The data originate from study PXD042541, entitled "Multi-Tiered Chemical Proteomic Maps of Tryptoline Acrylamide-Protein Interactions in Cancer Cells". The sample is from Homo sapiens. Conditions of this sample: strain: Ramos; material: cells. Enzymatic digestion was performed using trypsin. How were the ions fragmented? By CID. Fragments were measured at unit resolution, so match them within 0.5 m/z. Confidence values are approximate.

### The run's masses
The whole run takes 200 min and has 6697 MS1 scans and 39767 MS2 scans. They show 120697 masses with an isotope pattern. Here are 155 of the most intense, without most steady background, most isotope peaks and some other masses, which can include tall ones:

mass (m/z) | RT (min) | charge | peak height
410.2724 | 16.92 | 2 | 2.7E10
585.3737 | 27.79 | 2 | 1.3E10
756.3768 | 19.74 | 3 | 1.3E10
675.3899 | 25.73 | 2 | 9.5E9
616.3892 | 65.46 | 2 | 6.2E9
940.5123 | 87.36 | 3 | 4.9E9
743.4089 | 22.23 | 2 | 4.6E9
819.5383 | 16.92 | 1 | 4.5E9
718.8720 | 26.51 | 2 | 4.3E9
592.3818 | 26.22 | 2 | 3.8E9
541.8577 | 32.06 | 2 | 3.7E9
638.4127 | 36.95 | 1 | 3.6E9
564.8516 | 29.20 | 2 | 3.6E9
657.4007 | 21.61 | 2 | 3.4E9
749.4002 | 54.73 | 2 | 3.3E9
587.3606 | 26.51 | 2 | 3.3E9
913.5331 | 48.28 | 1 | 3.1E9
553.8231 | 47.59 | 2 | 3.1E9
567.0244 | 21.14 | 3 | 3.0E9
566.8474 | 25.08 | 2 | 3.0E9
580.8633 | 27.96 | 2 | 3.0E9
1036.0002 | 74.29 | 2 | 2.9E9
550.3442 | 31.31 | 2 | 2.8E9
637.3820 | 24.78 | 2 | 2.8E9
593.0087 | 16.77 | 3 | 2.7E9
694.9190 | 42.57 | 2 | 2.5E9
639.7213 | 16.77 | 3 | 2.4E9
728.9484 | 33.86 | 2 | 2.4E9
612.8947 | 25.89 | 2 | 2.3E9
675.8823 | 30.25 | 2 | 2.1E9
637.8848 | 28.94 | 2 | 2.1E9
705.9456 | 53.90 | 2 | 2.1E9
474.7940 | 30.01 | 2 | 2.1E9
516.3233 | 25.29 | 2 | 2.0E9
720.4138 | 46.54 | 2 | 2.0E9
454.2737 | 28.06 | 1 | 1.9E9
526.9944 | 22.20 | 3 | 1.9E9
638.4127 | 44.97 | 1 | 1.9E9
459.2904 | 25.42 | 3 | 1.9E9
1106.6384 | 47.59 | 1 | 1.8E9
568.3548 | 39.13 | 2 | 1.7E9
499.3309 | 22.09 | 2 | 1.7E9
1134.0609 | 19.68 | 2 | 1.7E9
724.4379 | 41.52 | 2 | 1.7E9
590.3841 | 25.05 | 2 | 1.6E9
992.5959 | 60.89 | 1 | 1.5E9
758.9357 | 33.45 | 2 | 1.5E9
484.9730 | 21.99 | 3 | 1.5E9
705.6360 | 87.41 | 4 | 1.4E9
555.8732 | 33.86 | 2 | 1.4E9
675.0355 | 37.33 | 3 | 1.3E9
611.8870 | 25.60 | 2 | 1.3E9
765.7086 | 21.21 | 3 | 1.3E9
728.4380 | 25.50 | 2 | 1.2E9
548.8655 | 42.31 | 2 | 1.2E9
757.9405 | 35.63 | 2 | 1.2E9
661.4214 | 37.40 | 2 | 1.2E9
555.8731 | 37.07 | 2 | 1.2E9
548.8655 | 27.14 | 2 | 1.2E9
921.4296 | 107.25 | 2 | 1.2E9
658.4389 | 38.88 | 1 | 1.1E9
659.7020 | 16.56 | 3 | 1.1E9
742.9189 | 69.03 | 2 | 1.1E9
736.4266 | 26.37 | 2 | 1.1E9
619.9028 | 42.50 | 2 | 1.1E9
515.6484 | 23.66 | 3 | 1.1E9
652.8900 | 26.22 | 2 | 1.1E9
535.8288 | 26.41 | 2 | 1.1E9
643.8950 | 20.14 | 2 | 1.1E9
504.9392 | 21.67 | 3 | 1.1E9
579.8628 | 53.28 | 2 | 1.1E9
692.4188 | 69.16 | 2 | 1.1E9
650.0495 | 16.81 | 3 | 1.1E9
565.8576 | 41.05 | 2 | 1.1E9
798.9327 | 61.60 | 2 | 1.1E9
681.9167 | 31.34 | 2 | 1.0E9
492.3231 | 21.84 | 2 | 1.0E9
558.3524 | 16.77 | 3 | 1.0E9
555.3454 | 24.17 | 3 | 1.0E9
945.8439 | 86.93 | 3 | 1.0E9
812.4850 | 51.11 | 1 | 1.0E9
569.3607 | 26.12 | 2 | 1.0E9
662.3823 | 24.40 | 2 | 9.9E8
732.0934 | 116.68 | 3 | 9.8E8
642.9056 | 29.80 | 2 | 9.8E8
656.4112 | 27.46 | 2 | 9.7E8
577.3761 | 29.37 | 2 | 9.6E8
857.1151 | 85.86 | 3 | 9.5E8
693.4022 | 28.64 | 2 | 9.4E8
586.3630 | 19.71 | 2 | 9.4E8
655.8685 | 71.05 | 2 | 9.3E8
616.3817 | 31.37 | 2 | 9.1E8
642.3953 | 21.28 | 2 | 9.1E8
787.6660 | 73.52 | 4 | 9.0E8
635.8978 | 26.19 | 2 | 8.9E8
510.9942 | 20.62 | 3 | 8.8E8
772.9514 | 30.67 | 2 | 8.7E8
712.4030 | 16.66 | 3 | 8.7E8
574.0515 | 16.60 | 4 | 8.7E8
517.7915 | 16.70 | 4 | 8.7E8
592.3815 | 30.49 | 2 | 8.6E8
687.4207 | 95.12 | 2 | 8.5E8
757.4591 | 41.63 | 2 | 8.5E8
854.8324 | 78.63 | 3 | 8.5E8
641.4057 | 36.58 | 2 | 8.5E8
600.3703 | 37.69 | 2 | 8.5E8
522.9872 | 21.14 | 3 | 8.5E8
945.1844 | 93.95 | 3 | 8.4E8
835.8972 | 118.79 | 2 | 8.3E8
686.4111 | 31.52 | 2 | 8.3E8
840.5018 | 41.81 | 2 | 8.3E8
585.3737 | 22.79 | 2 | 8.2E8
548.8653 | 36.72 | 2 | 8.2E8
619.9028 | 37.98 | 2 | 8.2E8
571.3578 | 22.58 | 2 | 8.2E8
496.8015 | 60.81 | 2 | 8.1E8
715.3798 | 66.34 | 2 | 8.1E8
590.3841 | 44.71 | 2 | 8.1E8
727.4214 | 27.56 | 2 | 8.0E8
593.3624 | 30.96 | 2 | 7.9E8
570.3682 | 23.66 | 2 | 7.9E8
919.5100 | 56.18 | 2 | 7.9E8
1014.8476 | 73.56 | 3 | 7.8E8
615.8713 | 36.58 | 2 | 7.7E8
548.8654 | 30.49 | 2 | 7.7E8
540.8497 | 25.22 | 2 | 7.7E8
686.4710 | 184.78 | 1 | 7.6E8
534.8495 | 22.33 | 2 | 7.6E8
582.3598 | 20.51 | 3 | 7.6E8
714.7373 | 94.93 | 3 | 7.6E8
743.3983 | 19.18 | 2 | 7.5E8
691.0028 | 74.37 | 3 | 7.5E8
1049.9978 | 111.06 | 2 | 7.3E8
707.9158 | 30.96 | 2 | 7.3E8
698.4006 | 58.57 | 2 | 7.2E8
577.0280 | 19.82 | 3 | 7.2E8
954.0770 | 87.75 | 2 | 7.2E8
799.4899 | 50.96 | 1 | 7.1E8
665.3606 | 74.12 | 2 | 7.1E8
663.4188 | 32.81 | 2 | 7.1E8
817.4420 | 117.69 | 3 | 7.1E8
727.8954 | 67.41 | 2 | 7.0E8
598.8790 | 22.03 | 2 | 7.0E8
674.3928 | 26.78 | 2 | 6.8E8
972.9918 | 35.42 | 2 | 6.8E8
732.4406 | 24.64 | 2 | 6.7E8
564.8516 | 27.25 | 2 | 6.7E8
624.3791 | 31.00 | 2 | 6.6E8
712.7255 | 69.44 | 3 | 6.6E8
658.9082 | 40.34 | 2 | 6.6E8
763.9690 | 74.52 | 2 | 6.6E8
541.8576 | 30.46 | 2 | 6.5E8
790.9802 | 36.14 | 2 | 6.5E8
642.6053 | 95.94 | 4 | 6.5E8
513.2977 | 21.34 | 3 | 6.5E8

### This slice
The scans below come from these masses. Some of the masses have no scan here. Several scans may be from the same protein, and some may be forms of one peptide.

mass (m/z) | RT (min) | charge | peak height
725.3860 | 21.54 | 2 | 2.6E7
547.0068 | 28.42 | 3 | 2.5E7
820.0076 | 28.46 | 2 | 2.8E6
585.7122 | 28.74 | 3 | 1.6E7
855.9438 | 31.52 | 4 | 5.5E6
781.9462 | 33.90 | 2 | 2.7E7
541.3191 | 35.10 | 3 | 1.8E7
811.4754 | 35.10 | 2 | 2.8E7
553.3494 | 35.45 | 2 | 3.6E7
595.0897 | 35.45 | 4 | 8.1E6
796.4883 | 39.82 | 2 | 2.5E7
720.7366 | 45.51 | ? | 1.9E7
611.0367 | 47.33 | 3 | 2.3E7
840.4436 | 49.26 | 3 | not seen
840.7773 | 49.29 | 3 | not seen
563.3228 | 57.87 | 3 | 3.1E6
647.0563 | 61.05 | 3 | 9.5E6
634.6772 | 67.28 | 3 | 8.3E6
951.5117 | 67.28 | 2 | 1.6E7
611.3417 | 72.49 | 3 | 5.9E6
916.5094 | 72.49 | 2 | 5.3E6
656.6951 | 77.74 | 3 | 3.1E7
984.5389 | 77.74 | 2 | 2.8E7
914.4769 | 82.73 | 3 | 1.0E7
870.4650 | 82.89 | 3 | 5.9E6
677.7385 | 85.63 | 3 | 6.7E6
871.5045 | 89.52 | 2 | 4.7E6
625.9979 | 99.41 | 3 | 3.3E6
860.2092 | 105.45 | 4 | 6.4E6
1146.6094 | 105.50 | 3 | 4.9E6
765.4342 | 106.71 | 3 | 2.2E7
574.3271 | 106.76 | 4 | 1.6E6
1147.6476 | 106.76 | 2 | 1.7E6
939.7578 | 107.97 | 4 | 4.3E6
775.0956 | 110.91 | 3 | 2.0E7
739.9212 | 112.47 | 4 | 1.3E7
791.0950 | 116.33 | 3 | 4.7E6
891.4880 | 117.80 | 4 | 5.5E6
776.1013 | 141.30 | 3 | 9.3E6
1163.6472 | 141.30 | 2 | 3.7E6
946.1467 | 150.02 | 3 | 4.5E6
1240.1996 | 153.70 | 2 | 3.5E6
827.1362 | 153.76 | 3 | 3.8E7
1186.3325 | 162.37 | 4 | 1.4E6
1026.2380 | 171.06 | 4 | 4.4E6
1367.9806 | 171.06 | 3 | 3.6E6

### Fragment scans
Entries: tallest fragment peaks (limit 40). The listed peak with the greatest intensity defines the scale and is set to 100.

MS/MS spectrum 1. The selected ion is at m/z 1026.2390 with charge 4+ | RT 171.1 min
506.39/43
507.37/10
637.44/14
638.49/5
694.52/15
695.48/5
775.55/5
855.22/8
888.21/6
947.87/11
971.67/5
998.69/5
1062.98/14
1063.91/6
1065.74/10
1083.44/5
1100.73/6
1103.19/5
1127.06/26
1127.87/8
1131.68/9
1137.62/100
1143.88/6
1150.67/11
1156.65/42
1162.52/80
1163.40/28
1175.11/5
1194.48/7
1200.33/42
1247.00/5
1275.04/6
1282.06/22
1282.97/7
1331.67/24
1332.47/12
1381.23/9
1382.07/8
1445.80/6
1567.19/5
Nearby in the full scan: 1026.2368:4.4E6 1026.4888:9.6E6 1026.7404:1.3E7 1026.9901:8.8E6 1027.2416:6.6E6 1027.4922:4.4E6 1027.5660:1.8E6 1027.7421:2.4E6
Fragment matches: y4 (506.39), y5 (637.44), y6 (694.52), y8 (971.67), y9 (1100.73), b14++ (947.87), b16++ (1062.98), b18++ (1162.52), b21++ (1282.06), y9-NH3 (1083.44), y4 13C (507.37), y5 13C (638.49), y6 13C (695.48)
Top hit: [+304.2071]-GSDWLGDQDAIHYMTEQAPAAVVELENYGMPFSR (prob. 90%)
Protein: Succinate dehydrogenase [ubiquinone] flavoprotein subunit, mitochondrial (SDHA, P31040)

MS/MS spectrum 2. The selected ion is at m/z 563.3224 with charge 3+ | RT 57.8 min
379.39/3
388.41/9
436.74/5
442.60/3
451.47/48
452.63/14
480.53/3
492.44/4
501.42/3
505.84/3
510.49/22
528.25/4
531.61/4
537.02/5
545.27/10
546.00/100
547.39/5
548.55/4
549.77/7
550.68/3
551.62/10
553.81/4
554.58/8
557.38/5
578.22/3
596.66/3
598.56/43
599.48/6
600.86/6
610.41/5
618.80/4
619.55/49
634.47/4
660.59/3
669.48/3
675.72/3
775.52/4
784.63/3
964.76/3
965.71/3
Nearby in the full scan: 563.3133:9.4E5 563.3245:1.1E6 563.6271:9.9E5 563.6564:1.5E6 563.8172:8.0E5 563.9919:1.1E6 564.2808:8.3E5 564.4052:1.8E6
Fragment matches: y1 (451.47), y2 (598.56), y3 (669.48), y4 (784.63), b4 (775.52), b4++ (388.41), b6++ (510.49), b7++ (546.00), b8++ (619.55), a3 (634.47), y1 13C (452.63), y2 13C (599.48)
Top hit: [+304.2071]-QQTLEDAFK[+304.2071] (prob. 99%)
Protein: WD repeat- and FYVE domain-containing protein 4 (WDFY4, Q6ZS81)

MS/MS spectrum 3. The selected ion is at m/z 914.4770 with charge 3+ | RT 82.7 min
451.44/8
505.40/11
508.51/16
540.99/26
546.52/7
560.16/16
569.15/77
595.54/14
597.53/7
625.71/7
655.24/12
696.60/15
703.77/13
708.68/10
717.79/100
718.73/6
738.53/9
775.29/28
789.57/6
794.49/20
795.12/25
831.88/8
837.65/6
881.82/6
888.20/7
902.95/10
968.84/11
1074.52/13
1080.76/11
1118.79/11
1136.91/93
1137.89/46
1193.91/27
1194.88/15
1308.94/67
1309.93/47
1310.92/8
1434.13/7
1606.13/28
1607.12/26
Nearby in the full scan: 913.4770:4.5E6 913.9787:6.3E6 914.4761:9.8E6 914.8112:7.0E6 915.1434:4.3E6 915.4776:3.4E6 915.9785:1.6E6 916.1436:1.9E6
Fragment matches: y1 (451.44), y2 (508.51), y3 (595.54), y4 (696.60), y7 (968.84), y9 (1136.91), y9++ (569.15), y10++ (625.71), y12 (1434.13), y12++ (717.79), y13++ (775.29), y14++ (831.88), b2 (546.52), b4 (837.65), b7 (1080.76), b7++ (540.99), b8 (1193.91), b8++ (597.53), b9 (1308.94), b9++ (655.24), b10++ (703.77), b12 (1606.13), b18++ (1074.52), y9-H2O (1118.79), y12-H2O++ (708.68), y9 13C (1137.89), b8 13C (1194.88), b9 13C (1309.93), b12 13C (1607.12)
Top hit: [+304.2071]-QIC[+57.0215]MDGALDPSLPAGSQTSGK[+304.2071] (prob. 99%)
Protein: WD repeat- and FYVE domain-containing protein 4 (WDFY4, Q6ZS81)

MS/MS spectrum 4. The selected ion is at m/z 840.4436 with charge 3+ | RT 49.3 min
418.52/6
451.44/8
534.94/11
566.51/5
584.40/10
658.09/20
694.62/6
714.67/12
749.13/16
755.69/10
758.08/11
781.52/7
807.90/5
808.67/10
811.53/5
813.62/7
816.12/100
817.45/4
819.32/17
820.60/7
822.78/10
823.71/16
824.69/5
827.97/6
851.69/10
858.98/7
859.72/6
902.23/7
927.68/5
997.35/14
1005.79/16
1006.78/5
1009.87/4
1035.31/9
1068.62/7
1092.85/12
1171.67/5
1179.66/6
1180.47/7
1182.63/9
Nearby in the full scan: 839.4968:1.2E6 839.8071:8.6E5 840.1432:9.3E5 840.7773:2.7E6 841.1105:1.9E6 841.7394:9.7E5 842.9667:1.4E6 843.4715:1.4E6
Fragment matches: y1 (451.44), y6 (1005.79), y7 (1092.85), y12++ (858.98), b6 (1068.62), b6++ (534.94), b7++ (584.40), b8++ (658.09), b9++ (714.67), b10++ (758.08), b15++ (1035.31), b10-H2O++ (749.13), y6 13C (1006.78)
Top hit: [+304.2071]-M[+15.9949]STYHQVFLSPNEDVK[+304.2071] (prob. 99%)
Protein: WD repeat- and FYVE domain-containing protein 4 (WDFY4, Q6ZS81)

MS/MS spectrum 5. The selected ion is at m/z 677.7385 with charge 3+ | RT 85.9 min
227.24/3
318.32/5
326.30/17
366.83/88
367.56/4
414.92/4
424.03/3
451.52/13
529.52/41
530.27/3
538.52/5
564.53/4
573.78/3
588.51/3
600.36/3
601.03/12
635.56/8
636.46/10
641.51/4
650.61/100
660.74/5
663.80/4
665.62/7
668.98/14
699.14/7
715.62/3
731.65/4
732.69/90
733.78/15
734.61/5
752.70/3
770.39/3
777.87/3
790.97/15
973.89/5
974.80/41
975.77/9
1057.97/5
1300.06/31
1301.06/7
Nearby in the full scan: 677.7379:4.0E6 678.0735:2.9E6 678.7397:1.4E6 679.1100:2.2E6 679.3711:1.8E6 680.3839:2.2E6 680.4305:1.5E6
Fragment matches: y1 (451.52), y2 (538.52), y3 (635.56), y3++ (318.32), y4 (732.69), y4++ (366.83), y7 (1057.97), y7++ (529.52), b6 (974.80), b8++ (601.03), b9 (1300.06), b10++ (699.14), b12++ (790.97), y4 13C (733.78), b6 13C (975.77), b9 13C (1301.06)
Top hit: [+304.2071]-IEVSLQPEVPPSK[+304.2071] (prob. 99%)
Protein: Nucleolar protein 11 (NOL11, Q9H8H0)

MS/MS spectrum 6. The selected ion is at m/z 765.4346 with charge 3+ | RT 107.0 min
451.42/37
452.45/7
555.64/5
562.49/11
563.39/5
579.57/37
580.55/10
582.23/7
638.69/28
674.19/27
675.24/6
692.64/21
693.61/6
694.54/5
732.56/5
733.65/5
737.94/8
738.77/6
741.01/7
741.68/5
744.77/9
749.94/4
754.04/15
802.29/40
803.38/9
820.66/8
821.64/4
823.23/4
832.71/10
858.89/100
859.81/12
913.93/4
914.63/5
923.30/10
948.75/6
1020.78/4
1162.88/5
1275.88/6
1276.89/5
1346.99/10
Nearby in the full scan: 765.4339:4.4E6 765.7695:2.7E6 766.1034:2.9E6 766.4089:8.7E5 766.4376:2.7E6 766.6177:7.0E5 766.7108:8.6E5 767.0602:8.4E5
Fragment matches: y1 (451.42), y2 (579.57), y3 (692.64), y4 (820.66), y5 (948.75), b4 (733.65), b5 (832.71), b8 (1162.88), b8++ (582.23), b9 (1275.88), b9++ (638.69), b10 (1346.99), b10++ (674.19), b11++ (737.94), b12++ (802.29), b13++ (858.89), y2-NH3 (562.49), y1 13C (452.45), y2-NH3 13C (563.39), y2 13C (580.55), y3 13C (693.61), y4 13C (821.64), b9 13C (1276.89)
Top hit: [+304.2071]-LAEDVSDQLAQQLQK[+304.2071] (prob. 99%)
Protein: WD repeat- and FYVE domain-containing protein 4 (WDFY4, Q6ZS81)

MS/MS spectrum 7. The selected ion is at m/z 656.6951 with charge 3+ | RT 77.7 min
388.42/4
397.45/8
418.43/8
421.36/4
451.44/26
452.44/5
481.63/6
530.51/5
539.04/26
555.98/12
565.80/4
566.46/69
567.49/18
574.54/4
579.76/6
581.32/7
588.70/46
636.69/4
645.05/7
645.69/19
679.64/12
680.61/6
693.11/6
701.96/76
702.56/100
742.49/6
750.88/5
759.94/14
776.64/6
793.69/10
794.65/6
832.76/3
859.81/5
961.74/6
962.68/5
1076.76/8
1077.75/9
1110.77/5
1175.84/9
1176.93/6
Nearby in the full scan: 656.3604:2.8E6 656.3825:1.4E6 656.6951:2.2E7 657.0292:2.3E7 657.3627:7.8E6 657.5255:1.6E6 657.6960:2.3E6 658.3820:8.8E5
Fragment matches: y1 (451.44), y2 (566.46), y3 (679.64), y4 (793.69), y4++ (397.45), b1 (418.43), b4 (832.76), b5 (961.74), b5++ (481.63), b6 (1076.76), b6++ (539.04), b7 (1175.84), b7++ (588.70), b8++ (645.69), b9++ (701.96), b8-H2O++ (636.69), b9-H2O++ (693.11), y1 13C (452.44), y2 13C (567.49), y3 13C (680.61), y4 13C (794.65), b7 13C (1176.93)
Top hit: [+304.2071]-IWNNEDVNLDK[+304.2071] (prob. 99%)
Protein: Nucleolar protein 11 (NOL11, Q9H8H0)

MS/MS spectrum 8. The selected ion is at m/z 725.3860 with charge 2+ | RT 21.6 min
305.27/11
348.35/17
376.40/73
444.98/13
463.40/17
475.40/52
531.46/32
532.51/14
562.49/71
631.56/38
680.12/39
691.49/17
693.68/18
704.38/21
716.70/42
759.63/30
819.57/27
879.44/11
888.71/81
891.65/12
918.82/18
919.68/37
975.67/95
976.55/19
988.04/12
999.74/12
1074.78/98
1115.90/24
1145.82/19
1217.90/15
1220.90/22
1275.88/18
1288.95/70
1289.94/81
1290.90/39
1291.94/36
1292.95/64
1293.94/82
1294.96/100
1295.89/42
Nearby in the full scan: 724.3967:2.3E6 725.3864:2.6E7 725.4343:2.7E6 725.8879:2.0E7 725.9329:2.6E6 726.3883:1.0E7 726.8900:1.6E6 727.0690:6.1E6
Fragment matches: y4 (531.46), y5 (691.49), y6 (819.57), y8 (975.67), y9 (1074.78), b1 (376.40), b2 (475.40), b3 (532.51), b4 (631.56), b5 (759.63), b6 (919.68), b8 (1115.90), b9 (1275.88), b7-NH3 (999.74), a1 (348.35), a6 (891.65), parent-H2O++ (716.70), y8 13C (976.55)
Top hit: [+304.2071]-AVGVQC[+57.0215]PVC[+57.0215]R (prob. 99%)
Protein: E3 ubiquitin-protein ligase RNF25 (RNF25, Q96BH1)

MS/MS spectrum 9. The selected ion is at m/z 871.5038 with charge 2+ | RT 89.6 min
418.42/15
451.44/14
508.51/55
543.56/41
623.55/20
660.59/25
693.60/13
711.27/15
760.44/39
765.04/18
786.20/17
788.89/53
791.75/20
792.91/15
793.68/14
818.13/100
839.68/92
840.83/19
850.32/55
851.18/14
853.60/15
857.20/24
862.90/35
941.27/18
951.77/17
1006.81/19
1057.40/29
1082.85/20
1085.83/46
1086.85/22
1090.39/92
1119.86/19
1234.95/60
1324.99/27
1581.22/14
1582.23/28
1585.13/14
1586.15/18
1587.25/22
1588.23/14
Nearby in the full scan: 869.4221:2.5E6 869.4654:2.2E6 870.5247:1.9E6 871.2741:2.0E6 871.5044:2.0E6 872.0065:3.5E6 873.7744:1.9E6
Fragment matches: y1 (451.44), y2 (508.51), y3 (623.55), y5 (850.32), y6 (951.77), y7 (1082.85), y9 (1324.99), b1 (418.42), b3 (660.59), b4 (791.75), b6 (1006.81), b7 (1119.86), b8 (1234.95), parent-H2O++ (862.90), y5 13C (851.18)
Top hit: [+304.2071]-ILEMTNIDGK[+304.2071] (prob. 99%)
Protein: Toll-like receptor 10 (TLR10, Q9BXR5)

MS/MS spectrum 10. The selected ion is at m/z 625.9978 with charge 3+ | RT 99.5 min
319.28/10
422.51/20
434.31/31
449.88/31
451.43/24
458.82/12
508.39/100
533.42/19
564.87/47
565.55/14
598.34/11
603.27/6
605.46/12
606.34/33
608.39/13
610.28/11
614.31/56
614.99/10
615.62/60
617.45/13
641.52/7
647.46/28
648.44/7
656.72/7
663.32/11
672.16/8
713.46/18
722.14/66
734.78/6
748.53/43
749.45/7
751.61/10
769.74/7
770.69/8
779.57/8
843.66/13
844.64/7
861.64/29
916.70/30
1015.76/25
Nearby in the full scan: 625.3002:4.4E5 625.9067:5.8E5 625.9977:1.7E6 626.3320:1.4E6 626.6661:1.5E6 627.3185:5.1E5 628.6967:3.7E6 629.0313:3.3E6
Fragment matches: y3 (319.28), y4 (434.31), y5 (533.42), y6 (647.46), y7 (748.53), y8 (861.64), b4 (769.74), b5 (916.70), b6 (1015.76), b6++ (508.39), b7++ (564.87), b8++ (615.62), b11++ (779.57), y8-H2O++ (422.51), b4-H2O (751.61), b11-H2O++ (770.69), y13++ or b10++ (722.14), y6 13C (648.44), y7 13C (749.45)
Top hit: [+304.2071]-ETFSFVLTNVDGSR (prob. 99%)
Protein: DENN domain-containing protein 2D (DENND2D, Q9H6A0)

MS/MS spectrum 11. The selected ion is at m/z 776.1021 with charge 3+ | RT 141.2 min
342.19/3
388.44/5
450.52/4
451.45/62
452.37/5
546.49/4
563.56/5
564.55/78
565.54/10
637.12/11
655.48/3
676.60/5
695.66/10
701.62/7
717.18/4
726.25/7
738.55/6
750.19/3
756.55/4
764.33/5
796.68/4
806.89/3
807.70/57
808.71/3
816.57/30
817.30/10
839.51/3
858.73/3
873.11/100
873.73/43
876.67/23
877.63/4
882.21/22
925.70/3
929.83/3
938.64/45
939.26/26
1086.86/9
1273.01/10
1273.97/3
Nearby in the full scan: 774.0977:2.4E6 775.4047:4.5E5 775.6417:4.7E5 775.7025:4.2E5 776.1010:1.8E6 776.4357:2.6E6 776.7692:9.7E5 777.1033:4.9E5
Fragment matches: y1 (451.45), y2 (564.55), y3 (695.66), y4 (796.68), y5 (925.70), y9++ (726.25), b3 (676.60), b5 (876.67), b7 (1086.86), b8 (1273.01), b8++ (637.12), b9++ (701.62), b11++ (816.57), b13++ (938.64), y2-H2O (546.49), y9-H2O++ (717.18), b5-H2O (858.73), b11-H2O++ (807.70), b12-H2O++ (873.11), b13-H2O++ (929.83), y1 13C (452.37), y2 13C (565.54), b5 13C (877.63), b8 13C (1273.97)
Top hit: [+304.2071]-IEEVTPLWEETMLK[+304.2071] (prob. 99%)
Protein: WD repeat- and FYVE domain-containing protein 4 (WDFY4, Q6ZS81)

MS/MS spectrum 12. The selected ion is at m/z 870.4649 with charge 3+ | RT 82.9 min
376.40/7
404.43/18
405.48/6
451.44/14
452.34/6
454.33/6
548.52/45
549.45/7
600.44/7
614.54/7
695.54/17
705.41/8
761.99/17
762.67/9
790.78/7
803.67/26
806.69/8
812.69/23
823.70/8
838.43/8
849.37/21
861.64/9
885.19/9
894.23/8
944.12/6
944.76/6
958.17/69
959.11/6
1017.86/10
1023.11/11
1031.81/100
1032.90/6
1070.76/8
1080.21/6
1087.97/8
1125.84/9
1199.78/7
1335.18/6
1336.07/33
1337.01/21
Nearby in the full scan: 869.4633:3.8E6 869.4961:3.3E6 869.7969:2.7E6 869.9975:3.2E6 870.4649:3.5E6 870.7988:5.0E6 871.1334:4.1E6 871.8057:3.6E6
Fragment matches: y1 (451.44), y3 (695.54), y4 (823.70), b5++ (454.33), b7 (1199.78), b7++ (600.44), b9++ (705.41), b10++ (761.99), b11++ (812.69), b12++ (894.23), b13++ (958.17), b15++ (1080.21), y4-NH3 (806.69), b11-H2O++ (803.67), b12-H2O++ (885.19), y2 or b2 (548.52), y14++ or b14++ (1031.81)
Top hit: [+304.2071]-RSEDDYEPIITYQFPK[+304.2071] (prob. 99%)
Protein: DENN domain-containing protein 2D (DENND2D, Q9H6A0)

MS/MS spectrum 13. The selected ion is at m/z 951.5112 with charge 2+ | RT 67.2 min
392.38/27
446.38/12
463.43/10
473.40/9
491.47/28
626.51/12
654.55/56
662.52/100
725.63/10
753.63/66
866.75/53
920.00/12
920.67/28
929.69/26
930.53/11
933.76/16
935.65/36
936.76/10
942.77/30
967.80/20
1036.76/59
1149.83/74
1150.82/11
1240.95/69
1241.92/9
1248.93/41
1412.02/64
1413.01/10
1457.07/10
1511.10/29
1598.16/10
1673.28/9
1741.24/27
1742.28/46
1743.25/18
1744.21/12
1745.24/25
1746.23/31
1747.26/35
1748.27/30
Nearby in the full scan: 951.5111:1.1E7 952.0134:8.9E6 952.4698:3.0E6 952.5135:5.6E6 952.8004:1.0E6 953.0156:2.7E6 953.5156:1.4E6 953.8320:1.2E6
Fragment matches: y4 (446.38), y6 (662.52), y9 (935.65), y10 (1036.76), y11 (1149.83), y12 (1248.93), y13 (1412.02), y14 (1511.10), b1 (392.38), b2 (491.47), b3 (654.55), b4 (753.63), b5 (866.75), b6 (967.80), b9 (1240.95), b11 (1457.07), b2-H2O (473.40), a2 (463.43), a3 (626.51), a4 (725.63), parent-H2O++ (942.77), y9 13C (936.76), y11 13C (1150.82), b9 13C (1241.92), y13 13C (1413.01)
Top hit: [+304.2071]-SVYVLTGTDSETLGR (prob. 99%)
Protein: WD repeat- and FYVE domain-containing protein 4 (WDFY4, Q6ZS81)

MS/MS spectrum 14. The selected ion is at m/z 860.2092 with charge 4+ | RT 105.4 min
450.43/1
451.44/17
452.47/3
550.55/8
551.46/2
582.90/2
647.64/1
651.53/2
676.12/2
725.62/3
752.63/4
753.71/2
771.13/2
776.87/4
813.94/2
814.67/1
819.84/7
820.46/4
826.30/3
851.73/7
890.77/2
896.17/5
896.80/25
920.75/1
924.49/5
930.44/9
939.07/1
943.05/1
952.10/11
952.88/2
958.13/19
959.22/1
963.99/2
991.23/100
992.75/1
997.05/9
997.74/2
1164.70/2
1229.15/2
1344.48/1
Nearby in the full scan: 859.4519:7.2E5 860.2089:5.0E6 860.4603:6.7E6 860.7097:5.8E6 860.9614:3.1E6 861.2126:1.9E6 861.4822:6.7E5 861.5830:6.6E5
Fragment matches: y1 (451.44), y2 (550.55), y3 (651.53), y4 (752.63), y5 (851.73), b7 (1164.70), b12++ (826.30), b13++ (890.77), y1 13C (452.47), y2 13C (551.46), y4 13C (753.71)
Top hit: [+304.2071]-WSDQVMLEGVNSEDK[+304.2071]EMVTTVK[+304.2071] (prob. 90%)
Protein: Rap guanine nucleotide exchange factor 1 (RAPGEF1, Q13905)

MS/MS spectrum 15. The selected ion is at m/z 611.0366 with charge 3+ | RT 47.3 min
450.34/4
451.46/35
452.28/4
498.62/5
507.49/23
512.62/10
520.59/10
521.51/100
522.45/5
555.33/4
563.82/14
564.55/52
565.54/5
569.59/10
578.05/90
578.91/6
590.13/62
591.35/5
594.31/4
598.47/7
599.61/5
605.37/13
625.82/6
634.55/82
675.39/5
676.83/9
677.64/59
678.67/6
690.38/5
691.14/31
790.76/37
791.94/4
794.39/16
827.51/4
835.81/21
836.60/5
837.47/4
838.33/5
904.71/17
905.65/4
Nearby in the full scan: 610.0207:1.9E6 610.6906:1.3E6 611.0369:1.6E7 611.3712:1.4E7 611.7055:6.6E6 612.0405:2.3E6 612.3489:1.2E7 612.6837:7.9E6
Fragment matches: y1 (451.46), y2 (564.55), y3 (677.64), y4 (790.76), b6 (904.71), b8++ (578.05), b9++ (634.55), b10++ (691.14), b7-H2O++ or y6-H2O++ (512.62), y6++ or b7++ (521.51), parent-H2O+++ (605.37), y1 13C (452.28), y2 13C (565.54), y3 13C (678.67), y4 13C (791.94), b6 13C (905.65)
Top hit: [+304.2071]-AAVEDNHLLIK[+304.2071] (prob. 99%)
Protein: 2-5A-dependent ribonuclease (RNASEL, Q05823)

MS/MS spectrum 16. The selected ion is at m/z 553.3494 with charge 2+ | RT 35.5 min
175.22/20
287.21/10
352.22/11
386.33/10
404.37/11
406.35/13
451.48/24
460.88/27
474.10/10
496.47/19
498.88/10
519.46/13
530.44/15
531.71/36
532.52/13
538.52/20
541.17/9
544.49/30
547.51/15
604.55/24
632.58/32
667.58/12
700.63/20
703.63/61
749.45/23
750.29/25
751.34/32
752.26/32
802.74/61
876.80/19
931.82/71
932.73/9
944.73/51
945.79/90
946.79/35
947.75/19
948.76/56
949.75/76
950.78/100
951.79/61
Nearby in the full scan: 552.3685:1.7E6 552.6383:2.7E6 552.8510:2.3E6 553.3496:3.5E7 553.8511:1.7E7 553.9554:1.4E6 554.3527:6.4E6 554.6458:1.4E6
Fragment matches: y1 (175.22), y6 (700.63), b1 (406.35), b2 (519.46), b3 (632.58), b4 (703.63), b5 (802.74), b6 (931.82), y2-NH3 (287.21), y3-NH3 (386.33), a3 (604.55), parent-H2O++ (544.49), b6 13C (932.73)
Top hit: [+304.2071]-TILAVER (prob. 99%)
Protein: WD repeat- and FYVE domain-containing protein 4 (WDFY4, Q6ZS81)

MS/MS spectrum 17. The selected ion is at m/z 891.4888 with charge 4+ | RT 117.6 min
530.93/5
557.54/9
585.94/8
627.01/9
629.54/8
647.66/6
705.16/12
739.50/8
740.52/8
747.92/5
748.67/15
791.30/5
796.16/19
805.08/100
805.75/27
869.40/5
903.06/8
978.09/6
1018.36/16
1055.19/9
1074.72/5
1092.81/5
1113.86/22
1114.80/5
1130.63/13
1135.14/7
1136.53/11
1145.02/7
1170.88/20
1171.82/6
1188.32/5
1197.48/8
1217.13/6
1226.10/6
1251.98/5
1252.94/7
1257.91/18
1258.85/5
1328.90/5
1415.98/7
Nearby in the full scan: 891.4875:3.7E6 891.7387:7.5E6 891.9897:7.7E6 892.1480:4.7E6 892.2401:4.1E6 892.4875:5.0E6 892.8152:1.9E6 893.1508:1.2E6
Fragment matches: y9 (1113.86), y9++ (557.54), y10 (1170.88), y11 (1257.91), y11++ (629.54), y12 (1328.90), y13 (1415.98), b5 (748.67), b7++ (647.66), b8++ (705.16), b10++ (805.08), b14++ (1018.36), b18++ (1197.48), b19++ (1226.10), b25+++ (1055.19), b27+++ (1130.63), b17-H2O++ (1145.02), y9 13C (1114.80), y10 13C (1171.82), y11 13C (1258.85)
Top hit: [+304.2071]-GLGSELK[+304.2071]DSIPVTELSASGPFESHDLLR (prob. 99%)
Protein: Proteasome maturation protein (POMP, Q9Y244)

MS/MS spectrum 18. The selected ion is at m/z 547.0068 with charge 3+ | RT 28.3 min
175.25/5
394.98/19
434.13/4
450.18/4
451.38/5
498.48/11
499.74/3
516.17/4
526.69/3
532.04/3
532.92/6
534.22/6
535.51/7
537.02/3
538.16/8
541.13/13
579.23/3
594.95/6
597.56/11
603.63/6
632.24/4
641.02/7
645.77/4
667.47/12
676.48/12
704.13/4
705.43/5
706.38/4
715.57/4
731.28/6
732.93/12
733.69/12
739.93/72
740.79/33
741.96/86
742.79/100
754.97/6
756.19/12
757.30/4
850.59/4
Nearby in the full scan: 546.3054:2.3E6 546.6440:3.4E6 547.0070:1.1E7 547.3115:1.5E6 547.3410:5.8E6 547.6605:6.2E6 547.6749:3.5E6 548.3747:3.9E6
Fragment matches: y1 (175.25), y8++ (603.63), b3++ (498.48), b5++ (597.56), b6++ (641.02), b7++ (676.48), b8++ (732.93), b7-H2O++ (667.47), parent-H2O+++ (541.13)
Top hit: [+304.2071]-EK[+304.2071]EVVSALR (prob. 99%)
Protein: Rap guanine nucleotide exchange factor 1 (RAPGEF1, Q13905)

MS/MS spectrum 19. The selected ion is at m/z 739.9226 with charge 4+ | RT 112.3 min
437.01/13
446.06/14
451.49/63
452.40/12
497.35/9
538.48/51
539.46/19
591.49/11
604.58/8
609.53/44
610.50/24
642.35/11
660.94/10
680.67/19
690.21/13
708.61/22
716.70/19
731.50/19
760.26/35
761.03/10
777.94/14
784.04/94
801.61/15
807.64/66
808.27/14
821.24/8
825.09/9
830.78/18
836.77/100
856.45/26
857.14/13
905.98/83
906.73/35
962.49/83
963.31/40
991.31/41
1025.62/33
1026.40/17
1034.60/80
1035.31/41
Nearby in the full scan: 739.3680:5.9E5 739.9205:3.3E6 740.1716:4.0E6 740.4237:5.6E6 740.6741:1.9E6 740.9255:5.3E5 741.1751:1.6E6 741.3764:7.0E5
Fragment matches: y1 (451.49), y2 (538.48), y3 (609.53), y4 (680.67), y6++ (446.06), y8 (1034.60), y13++ (777.94), b14++ (856.45), b15++ (905.98), b16++ (962.49), y3-H2O (591.49), y1 13C (452.40), y2 13C (539.46)
Top hit: [+304.2071]-N[+0.9840]GVALTALDQDHVAVLGSPLAASK[+304.2071] (prob. 80%)
Protein: Nucleolar protein 11 (NOL11, Q9H8H0), if the peptide is right

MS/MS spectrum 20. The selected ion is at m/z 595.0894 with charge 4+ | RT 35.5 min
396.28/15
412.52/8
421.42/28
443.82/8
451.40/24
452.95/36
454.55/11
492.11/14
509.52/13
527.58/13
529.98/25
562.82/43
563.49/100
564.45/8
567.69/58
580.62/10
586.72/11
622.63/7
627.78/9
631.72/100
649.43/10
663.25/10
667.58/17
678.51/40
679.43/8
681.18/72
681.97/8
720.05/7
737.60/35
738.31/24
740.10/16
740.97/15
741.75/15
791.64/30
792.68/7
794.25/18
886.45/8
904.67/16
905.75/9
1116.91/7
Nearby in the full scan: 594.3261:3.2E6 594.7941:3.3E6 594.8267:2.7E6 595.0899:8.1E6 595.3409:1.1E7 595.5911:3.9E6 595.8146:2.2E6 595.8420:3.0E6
Fragment matches: y1 (451.40), y4++ (412.52), y6++ (527.58), y7++ (562.82), y8++ (631.72), y8+++ (421.42), y9++ (681.18), y9+++ (454.55), y10++ (737.60), y10+++ (492.11), y11++ (794.25), y11+++ (529.98), y12+++ (567.69), b4 (563.49), b5 (678.51), b6 (791.64), b7 (904.67), b7++ (452.95), b8++ (509.52), b9 (1116.91), b10++ (627.78), b11++ (663.25), y8-H2O++ (622.63), b4 13C (564.45), b5 13C (679.43), b6 13C (792.68), b7 13C (905.75)
Top hit: [+304.2071]-GGSGDILLVHATETDRK[+304.2071] (prob. 99%)
Protein: Rap guanine nucleotide exchange factor 1 (RAPGEF1, Q13905)

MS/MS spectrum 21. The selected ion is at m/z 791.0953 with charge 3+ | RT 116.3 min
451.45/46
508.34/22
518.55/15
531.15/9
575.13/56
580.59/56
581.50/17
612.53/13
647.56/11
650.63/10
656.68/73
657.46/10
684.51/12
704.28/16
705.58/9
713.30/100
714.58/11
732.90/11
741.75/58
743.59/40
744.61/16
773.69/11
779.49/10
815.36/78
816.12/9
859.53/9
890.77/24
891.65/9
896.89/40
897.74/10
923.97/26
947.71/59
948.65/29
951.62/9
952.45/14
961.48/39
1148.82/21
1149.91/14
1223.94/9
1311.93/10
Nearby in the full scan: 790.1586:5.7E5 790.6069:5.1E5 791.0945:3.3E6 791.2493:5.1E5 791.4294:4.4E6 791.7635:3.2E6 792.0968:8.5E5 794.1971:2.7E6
Fragment matches: y1 (451.45), y2 (580.59), y3 (743.59), y4 (890.77), y5 (947.71), y6++ (531.15), y7 (1223.94), y7++ (612.53), b4 (705.58), b8++ (518.55), b9 (1148.82), b9++ (575.13), b10 (1311.93), b10++ (656.68), b11++ (713.30), b12++ (741.75), b13++ (815.36), b14++ (896.89), b15++ (961.48), b10-H2O++ (647.56), b11-H2O++ (704.28), y2 13C (581.50), y3 13C (744.61), y4 13C (891.65), y5 13C (948.65), b9 13C (1149.91)
Top hit: [+304.2071]-IADTSEGGIYLGFYEK[+304.2071] (prob. 99%)
Protein: 2-5A-dependent ribonuclease (RNASEL, Q05823)

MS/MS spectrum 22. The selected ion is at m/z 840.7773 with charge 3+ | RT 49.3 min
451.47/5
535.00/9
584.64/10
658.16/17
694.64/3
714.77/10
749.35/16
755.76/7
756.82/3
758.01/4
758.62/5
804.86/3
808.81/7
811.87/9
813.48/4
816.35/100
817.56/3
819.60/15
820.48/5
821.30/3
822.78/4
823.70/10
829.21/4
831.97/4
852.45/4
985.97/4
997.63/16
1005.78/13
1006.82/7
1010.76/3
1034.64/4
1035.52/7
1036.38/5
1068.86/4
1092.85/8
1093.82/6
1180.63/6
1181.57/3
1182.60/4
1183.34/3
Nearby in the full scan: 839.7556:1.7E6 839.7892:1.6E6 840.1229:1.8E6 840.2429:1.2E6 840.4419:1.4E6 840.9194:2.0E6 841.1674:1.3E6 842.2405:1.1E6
Fragment matches: y1 (451.47), y6 (1005.78), y7 (1092.85), y15++ (1034.64), b6 (1068.86), b6++ (535.00), b7++ (584.64), b8++ (658.16), b9++ (714.77), b10++ (758.01), b10-H2O++ (749.35), y6 13C (1006.82), y7 13C (1093.82)
Top hit: [+304.2071]-M[+15.9949]STYHQVFLSPNEDVK[+304.2071] isolated at M+1 (prob. 50%)
Protein: WD repeat- and FYVE domain-containing protein 4 (WDFY4, Q6ZS81), if the peptide is right

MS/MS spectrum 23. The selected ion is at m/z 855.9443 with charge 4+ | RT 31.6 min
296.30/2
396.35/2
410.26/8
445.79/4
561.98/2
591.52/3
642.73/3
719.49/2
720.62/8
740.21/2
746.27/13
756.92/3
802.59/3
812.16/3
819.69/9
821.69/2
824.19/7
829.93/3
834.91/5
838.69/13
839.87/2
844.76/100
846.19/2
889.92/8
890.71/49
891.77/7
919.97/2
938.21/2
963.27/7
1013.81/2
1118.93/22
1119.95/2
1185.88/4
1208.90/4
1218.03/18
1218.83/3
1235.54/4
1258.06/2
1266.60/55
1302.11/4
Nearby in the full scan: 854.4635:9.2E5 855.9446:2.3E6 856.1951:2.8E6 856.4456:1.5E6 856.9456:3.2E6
Fragment matches: y18++ (963.27), y19++ (1013.81), y21++ (1118.93), y21+++ (746.27), y23++ (1218.03), y24++ (1266.60), y24+++ (844.76), y25++ (1302.11), b3 (591.52), b4 (720.62), b5 (819.69), b6 (890.71), b9 (1185.88), y23-H2O++ (1208.90), y24-H2O+++ (838.69), b5-NH3 (802.59)
Top hit: [+304.2071]-GTQEVAPPTPLTPTSHTANTSPRPVSGMER (prob. 90%)
Protein: Casein kinase I isoform delta (CSNK1D, P48730)

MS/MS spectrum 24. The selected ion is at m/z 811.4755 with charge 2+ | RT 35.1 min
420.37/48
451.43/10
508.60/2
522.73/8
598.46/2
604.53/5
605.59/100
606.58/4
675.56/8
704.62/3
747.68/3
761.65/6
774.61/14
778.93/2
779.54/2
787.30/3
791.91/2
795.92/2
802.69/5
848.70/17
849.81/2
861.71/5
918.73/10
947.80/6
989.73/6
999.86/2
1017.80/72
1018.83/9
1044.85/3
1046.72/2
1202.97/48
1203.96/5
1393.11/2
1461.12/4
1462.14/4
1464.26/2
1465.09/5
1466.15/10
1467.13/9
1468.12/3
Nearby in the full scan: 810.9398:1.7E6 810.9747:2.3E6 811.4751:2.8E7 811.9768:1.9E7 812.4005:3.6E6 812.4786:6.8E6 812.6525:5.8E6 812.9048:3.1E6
Fragment matches: y1 (451.43), y2 (508.60), y3 (605.59), y4 (704.62), y5 (761.65), y6 (848.70), y7 (947.80), y8 (1018.83), y10 (1202.97), b1 (420.37), b3 (604.53), b4 (675.56), b5 (774.61), b6 (861.71), b7 (918.73), b8 (1017.80), b8-H2O (999.86), a8 (989.73), parent-H2O++ (802.69), y3 13C (606.58), y6 13C (849.81), y10 13C (1203.96)
Top hit: [+304.2071]-DPSAVSGVPGK[+304.2071] (prob. 99%)
Protein: Rap guanine nucleotide exchange factor 1 (RAPGEF1, Q13905)

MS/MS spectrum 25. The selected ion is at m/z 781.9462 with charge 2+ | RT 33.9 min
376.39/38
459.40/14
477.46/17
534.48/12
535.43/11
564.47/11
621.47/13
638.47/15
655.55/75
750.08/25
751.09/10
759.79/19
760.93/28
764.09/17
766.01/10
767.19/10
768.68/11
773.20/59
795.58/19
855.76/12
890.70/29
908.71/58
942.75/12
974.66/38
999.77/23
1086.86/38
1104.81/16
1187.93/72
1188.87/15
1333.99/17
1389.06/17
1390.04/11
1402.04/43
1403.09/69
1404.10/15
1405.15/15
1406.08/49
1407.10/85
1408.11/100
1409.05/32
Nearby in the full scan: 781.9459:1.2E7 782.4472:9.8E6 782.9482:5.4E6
Fragment matches: y4 (459.40), y6 (655.55), y7 (768.68), y8 (855.76), y9 (942.75), y10 (999.77), y11 (1086.86), y12 (1187.93), b1 (376.39), b2 (477.46), b3 (564.47), b4 (621.47), b6 (795.58), b7 (908.71), b9 (1104.81), b12 (1389.06), y6-NH3 (638.47), b7-H2O (890.70), parent-H2O++ (773.20), y12 13C (1188.87), b12 13C (1390.04)
Top hit: [+304.2071]-ATSGSSLPVGINR (prob. 99%)
Protein: Rap guanine nucleotide exchange factor 1 (RAPGEF1, Q13905)

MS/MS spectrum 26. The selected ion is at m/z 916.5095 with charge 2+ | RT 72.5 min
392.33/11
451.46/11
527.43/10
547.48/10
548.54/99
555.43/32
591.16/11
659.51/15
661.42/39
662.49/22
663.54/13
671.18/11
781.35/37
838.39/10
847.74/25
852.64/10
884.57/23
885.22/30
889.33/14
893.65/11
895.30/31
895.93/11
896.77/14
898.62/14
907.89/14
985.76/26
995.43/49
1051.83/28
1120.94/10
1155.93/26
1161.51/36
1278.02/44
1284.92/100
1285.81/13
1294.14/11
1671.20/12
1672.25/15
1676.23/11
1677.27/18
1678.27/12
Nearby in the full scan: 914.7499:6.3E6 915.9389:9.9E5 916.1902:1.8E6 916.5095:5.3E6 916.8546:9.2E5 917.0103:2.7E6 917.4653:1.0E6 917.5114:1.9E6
Fragment matches: y1 (451.46), y2 (548.54), y5 (847.74), y7 (1051.83), y8++ (591.16), y9 (1278.02), b1 (392.33), b2 (555.43), b4 (781.35), b5 (838.39), b6 (985.76), b8 (1155.93), b9 (1284.92), y3-H2O (659.51), a2 (527.43), parent-H2O++ (907.89), b9 13C (1285.81)
Top hit: [+304.2071]-SYPEGFGLEPK[+304.2071] (prob. 99%)
Protein: WD repeat- and FYVE domain-containing protein 4 (WDFY4, Q6ZS81)

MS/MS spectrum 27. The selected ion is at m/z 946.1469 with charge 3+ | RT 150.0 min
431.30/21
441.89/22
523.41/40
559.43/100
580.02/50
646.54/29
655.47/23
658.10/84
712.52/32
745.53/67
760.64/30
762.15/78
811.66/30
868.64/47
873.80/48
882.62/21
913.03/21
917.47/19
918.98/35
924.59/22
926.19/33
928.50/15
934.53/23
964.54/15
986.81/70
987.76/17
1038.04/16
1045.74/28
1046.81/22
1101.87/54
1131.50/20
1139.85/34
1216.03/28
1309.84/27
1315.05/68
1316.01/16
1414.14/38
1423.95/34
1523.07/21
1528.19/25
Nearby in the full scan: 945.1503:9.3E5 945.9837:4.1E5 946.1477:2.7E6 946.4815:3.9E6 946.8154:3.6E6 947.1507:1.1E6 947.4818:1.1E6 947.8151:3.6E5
Fragment matches: y3 (431.30), y5 (559.43), y7 (745.53), y8 (882.62), y8++ (441.89), y9 (1045.74), y9++ (523.41), y11 (1309.84), y11++ (655.47), y12 (1423.95), y12++ (712.52), y13 (1523.07), y13++ (762.15), y14++ (811.66), y15++ (868.64), y16++ (926.19), b4 (760.64), b5 (873.80), b6 (986.81), b7 (1101.87), b8 (1216.03), b9 (1315.05), b10 (1414.14), b11 (1528.19), b17++ (1139.85), b3 or y11-H2O++ (646.54), b6 13C (987.76), b9 13C (1316.01)
Top hit: [+304.2071]-LDINLLDNVVNC[+47.9847]LYHGEGAQQR (prob. 85%)
Protein: Exportin-1 (XPO1, O14980)

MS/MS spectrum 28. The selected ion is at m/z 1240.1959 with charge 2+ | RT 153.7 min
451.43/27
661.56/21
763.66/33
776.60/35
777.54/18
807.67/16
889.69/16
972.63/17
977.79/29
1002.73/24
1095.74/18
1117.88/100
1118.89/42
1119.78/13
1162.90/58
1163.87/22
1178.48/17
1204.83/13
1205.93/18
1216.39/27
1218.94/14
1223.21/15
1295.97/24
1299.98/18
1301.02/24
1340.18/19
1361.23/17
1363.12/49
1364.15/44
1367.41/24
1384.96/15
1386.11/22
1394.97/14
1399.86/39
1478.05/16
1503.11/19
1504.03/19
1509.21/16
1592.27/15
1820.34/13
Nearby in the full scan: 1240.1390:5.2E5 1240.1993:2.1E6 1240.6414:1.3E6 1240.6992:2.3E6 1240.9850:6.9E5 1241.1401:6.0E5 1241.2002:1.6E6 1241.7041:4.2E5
Fragment matches: y1 (451.43), y4 (807.67), y6 (977.79), y8 (1162.90), y10 (1363.12), y11 (1478.05), b3 (661.56), b4 (776.60), b5 (889.69), b6 (1002.73), b7 (1117.88), b8 (1204.83), b11 (1503.11), b9-H2O (1299.98), b4 13C (777.54), b7 13C (1118.89), y8 13C (1163.87), y10 13C (1364.15), b11 13C (1504.03)
Top hit: [+304.2071]-LQDDILDSLGQGINELK[+304.2071] (prob. 99%)
Protein: DENN domain-containing protein 2D (DENND2D, Q9H6A0)

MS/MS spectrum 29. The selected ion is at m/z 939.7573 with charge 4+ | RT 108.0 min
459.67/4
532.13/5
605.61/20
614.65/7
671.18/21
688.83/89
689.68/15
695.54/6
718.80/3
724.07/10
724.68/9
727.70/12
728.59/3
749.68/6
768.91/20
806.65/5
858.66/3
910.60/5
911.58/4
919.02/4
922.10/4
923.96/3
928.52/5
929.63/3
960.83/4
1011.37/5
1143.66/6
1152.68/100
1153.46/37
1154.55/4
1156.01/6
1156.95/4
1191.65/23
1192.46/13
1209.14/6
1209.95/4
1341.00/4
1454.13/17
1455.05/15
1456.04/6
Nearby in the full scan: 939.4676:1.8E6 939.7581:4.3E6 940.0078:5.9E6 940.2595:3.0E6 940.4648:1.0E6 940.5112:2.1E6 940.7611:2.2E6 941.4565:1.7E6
Fragment matches: y7 (749.68), y10++ (688.83), y11++ (724.07), y19+++ (768.91), y20++ (1209.14), b4 (695.54), b6 (910.60), b10 (1341.00), b10++ (671.18), b11 (1454.13), b11++ (727.70), b19++ (1156.01), b6 13C (911.58), b11 13C (1455.05)
Top hit: [+304.2071]-TTGMSQSTELLPDATDEEVAPPK[+304.2071]PPLPGIR (prob. 60%)
Protein: Rap guanine nucleotide exchange factor 1 (RAPGEF1, Q13905), if the peptide is right

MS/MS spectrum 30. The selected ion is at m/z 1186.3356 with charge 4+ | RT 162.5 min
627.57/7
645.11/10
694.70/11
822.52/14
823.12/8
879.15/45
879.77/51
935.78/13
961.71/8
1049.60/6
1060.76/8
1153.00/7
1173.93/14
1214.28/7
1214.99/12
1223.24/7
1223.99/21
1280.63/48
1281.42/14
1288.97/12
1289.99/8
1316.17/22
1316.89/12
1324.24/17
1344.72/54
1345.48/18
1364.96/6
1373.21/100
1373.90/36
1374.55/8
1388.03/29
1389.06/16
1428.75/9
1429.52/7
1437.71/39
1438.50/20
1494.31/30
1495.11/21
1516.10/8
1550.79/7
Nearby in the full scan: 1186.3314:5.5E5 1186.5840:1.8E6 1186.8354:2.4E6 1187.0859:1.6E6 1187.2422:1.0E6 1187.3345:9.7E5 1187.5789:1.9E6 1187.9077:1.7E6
Fragment matches: y20++ (1173.93), y21++ (1223.24), b6 (961.71), b7 (1060.76), b9++ (645.11), b12++ (822.52), b13++ (879.15), b14++ (935.78), y21-H2O++ (1214.28)
Top hit: [+304.2071]-AVQNEDVDLVQQLLEGGANVNFQEEEGGWTPLHNAVQM[+15.9949]SR (prob. 60%)
Protein: 2-5A-dependent ribonuclease (RNASEL, Q05823), if the peptide is right

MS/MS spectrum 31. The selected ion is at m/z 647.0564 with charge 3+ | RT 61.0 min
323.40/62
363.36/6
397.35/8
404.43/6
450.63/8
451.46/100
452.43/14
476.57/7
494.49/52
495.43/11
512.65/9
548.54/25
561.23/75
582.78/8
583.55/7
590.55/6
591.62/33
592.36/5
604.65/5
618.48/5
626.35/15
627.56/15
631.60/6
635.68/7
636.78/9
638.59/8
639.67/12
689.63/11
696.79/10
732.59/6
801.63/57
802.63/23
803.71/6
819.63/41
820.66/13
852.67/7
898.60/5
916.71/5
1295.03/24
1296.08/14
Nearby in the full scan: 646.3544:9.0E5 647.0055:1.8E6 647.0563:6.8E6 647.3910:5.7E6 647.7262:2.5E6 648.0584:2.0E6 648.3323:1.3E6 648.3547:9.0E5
Fragment matches: y1 (451.46), y2 (548.54), y3++ (323.40), y7++ (512.65), y8++ (561.23), y9++ (604.65), b1 (404.43), b3 (618.48), b4 (732.59), b5 (819.63), b6 (916.71), b9++ (591.62), b10 (1295.03), b11++ (696.79), y3-H2O (627.56), b5-H2O (801.63), b6-H2O (898.60), b9-H2O++ (582.78), a3 (590.55), y1 13C (452.43), b5-H2O 13C (802.63), b5 13C (820.66), b10 13C (1296.08)
Top hit: [+304.2071]-VVDNSPPPALPPK[+304.2071] (prob. 99%)
Protein: Rap guanine nucleotide exchange factor 1 (RAPGEF1, Q13905)

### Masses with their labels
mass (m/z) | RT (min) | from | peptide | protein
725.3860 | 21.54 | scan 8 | [+304.2071]-AVGVQC[+57.0215]PVC[+57.0215]R | RNF25
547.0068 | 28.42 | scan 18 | [+304.2071]-EK[+304.2071]EVVSALR | RAPGEF1
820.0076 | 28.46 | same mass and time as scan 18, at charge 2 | [+304.2071]-EK[+304.2071]EVVSALR | RAPGEF1
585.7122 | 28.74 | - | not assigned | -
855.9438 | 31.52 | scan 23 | [+304.2071]-GTQEVAPPTPLTPTSHTANTSPRPVSGMER | CSNK1D
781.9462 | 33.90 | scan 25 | [+304.2071]-ATSGSSLPVGINR | RAPGEF1
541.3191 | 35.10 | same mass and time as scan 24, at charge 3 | [+304.2071]-DPSAVSGVPGK[+304.2071] | RAPGEF1
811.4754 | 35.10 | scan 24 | [+304.2071]-DPSAVSGVPGK[+304.2071] | RAPGEF1
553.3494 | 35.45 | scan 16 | [+304.2071]-TILAVER | WDFY4
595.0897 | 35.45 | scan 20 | [+304.2071]-GGSGDILLVHATETDRK[+304.2071] | RAPGEF1
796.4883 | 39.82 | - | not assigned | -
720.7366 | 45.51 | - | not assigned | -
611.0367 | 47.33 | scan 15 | [+304.2071]-AAVEDNHLLIK[+304.2071] | RNASEL
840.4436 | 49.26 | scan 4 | [+304.2071]-M[+15.9949]STYHQVFLSPNEDVK[+304.2071] | WDFY4
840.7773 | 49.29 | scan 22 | [+304.2071]-M[+15.9949]STYHQVFLSPNEDVK[+304.2071] isolated at M+1 (only a guess) | WDFY4, if the peptide is right
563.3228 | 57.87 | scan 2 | [+304.2071]-QQTLEDAFK[+304.2071] | WDFY4
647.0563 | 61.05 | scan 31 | [+304.2071]-VVDNSPPPALPPK[+304.2071] | RAPGEF1
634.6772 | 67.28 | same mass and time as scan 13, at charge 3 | [+304.2071]-SVYVLTGTDSETLGR | WDFY4
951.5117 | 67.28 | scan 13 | [+304.2071]-SVYVLTGTDSETLGR | WDFY4
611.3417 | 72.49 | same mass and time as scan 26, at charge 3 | [+304.2071]-SYPEGFGLEPK[+304.2071] | WDFY4
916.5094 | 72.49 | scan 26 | [+304.2071]-SYPEGFGLEPK[+304.2071] | WDFY4
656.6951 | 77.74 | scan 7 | [+304.2071]-IWNNEDVNLDK[+304.2071] | NOL11
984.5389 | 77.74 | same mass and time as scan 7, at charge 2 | [+304.2071]-IWNNEDVNLDK[+304.2071] | NOL11
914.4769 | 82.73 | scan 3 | [+304.2071]-QIC[+57.0215]MDGALDPSLPAGSQTSGK[+304.2071] | WDFY4
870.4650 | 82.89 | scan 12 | [+304.2071]-RSEDDYEPIITYQFPK[+304.2071] | DENND2D
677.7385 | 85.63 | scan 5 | [+304.2071]-IEVSLQPEVPPSK[+304.2071] | NOL11
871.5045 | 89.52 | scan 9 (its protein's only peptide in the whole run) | [+304.2071]-ILEMTNIDGK[+304.2071] | TLR10 (rests on one peptide)
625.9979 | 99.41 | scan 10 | [+304.2071]-ETFSFVLTNVDGSR | DENND2D
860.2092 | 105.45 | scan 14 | [+304.2071]-WSDQVMLEGVNSEDK[+304.2071]EMVTTVK[+304.2071] | RAPGEF1
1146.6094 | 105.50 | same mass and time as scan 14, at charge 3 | [+304.2071]-WSDQVMLEGVNSEDK[+304.2071]EMVTTVK[+304.2071] | RAPGEF1
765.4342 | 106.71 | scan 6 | [+304.2071]-LAEDVSDQLAQQLQK[+304.2071] | WDFY4
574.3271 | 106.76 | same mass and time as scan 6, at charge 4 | [+304.2071]-LAEDVSDQLAQQLQK[+304.2071] | WDFY4
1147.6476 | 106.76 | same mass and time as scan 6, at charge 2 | [+304.2071]-LAEDVSDQLAQQLQK[+304.2071] | WDFY4
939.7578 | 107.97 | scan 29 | [+304.2071]-TTGMSQSTELLPDATDEEVAPPK[+304.2071]PPLPGIR (uncertain) | RAPGEF1, if the peptide is right
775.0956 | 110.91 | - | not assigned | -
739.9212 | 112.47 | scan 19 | [+304.2071]-N[+0.9840]GVALTALDQDHVAVLGSPLAASK[+304.2071] (uncertain) | NOL11, if the peptide is right
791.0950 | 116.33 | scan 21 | [+304.2071]-IADTSEGGIYLGFYEK[+304.2071] | RNASEL
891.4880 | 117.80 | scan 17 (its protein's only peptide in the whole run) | [+304.2071]-GLGSELK[+304.2071]DSIPVTELSASGPFESHDLLR | POMP (rests on one peptide)
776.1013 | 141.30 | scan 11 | [+304.2071]-IEEVTPLWEETMLK[+304.2071] | WDFY4
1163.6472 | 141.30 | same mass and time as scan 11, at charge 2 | [+304.2071]-IEEVTPLWEETMLK[+304.2071] | WDFY4
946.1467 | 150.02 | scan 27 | [+304.2071]-LDINLLDNVVNC[+47.9847]LYHGEGAQQR | XPO1
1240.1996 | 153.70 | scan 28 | [+304.2071]-LQDDILDSLGQGINELK[+304.2071] | DENND2D
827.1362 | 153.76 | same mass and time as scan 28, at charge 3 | [+304.2071]-LQDDILDSLGQGINELK[+304.2071] | DENND2D
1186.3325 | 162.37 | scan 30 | [+304.2071]-AVQNEDVDLVQQLLEGGANVNFQEEEGGWTPLHNAVQM[+15.9949]SR (uncertain) | RNASEL, if the peptide is right
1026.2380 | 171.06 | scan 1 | [+304.2071]-GSDWLGDQDAIHYMTEQAPAAVVELENYGMPFSR | SDHA
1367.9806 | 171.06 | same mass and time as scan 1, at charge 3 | [+304.2071]-GSDWLGDQDAIHYMTEQAPAAVVELENYGMPFSR | SDHA

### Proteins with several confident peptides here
- Scans 2, 3, 4, 6, 11, 13, 16 and 26: 8 peptides of WD repeat- and FYVE domain-containing protein 4 (WDFY4, Q6ZS81). These scans cover residues 95-109, 143-157, 1567-1587, 2074-2084, 2087-2102, 2134-2142, 2156-2169 and 2886-2892 of its 3184 residues. Scan 22 may belong here too.
- Scans 5 and 7: 2 peptides of Nucleolar protein 11 (NOL11, Q9H8H0). These scans cover residues 89-99 and 387-399 of its 719 residues. Scan 19 may belong here too.
- Scans 10, 12 and 28: 3 peptides of DENN domain-containing protein 2D (DENND2D, Q9H6A0). These scans cover residues 66-81, 120-133 and 350-366 of its 471 residues.
- Scans 14, 18, 20, 24, 25 and 31: 6 peptides of Rap guanine nucleotide exchange factor 1 (RAPGEF1, Q13905). These scans cover residues 97-105, 168-189, 277-289, 309-321, 630-640 and 694-710 of its 1077 residues. Scan 29 may belong here too.
- Scans 15 and 21: 2 peptides of 2-5A-dependent ribonuclease (RNASEL, Q05823). These scans cover residues 21-31 and 371-386 of its 741 residues. Scan 30 may belong here too.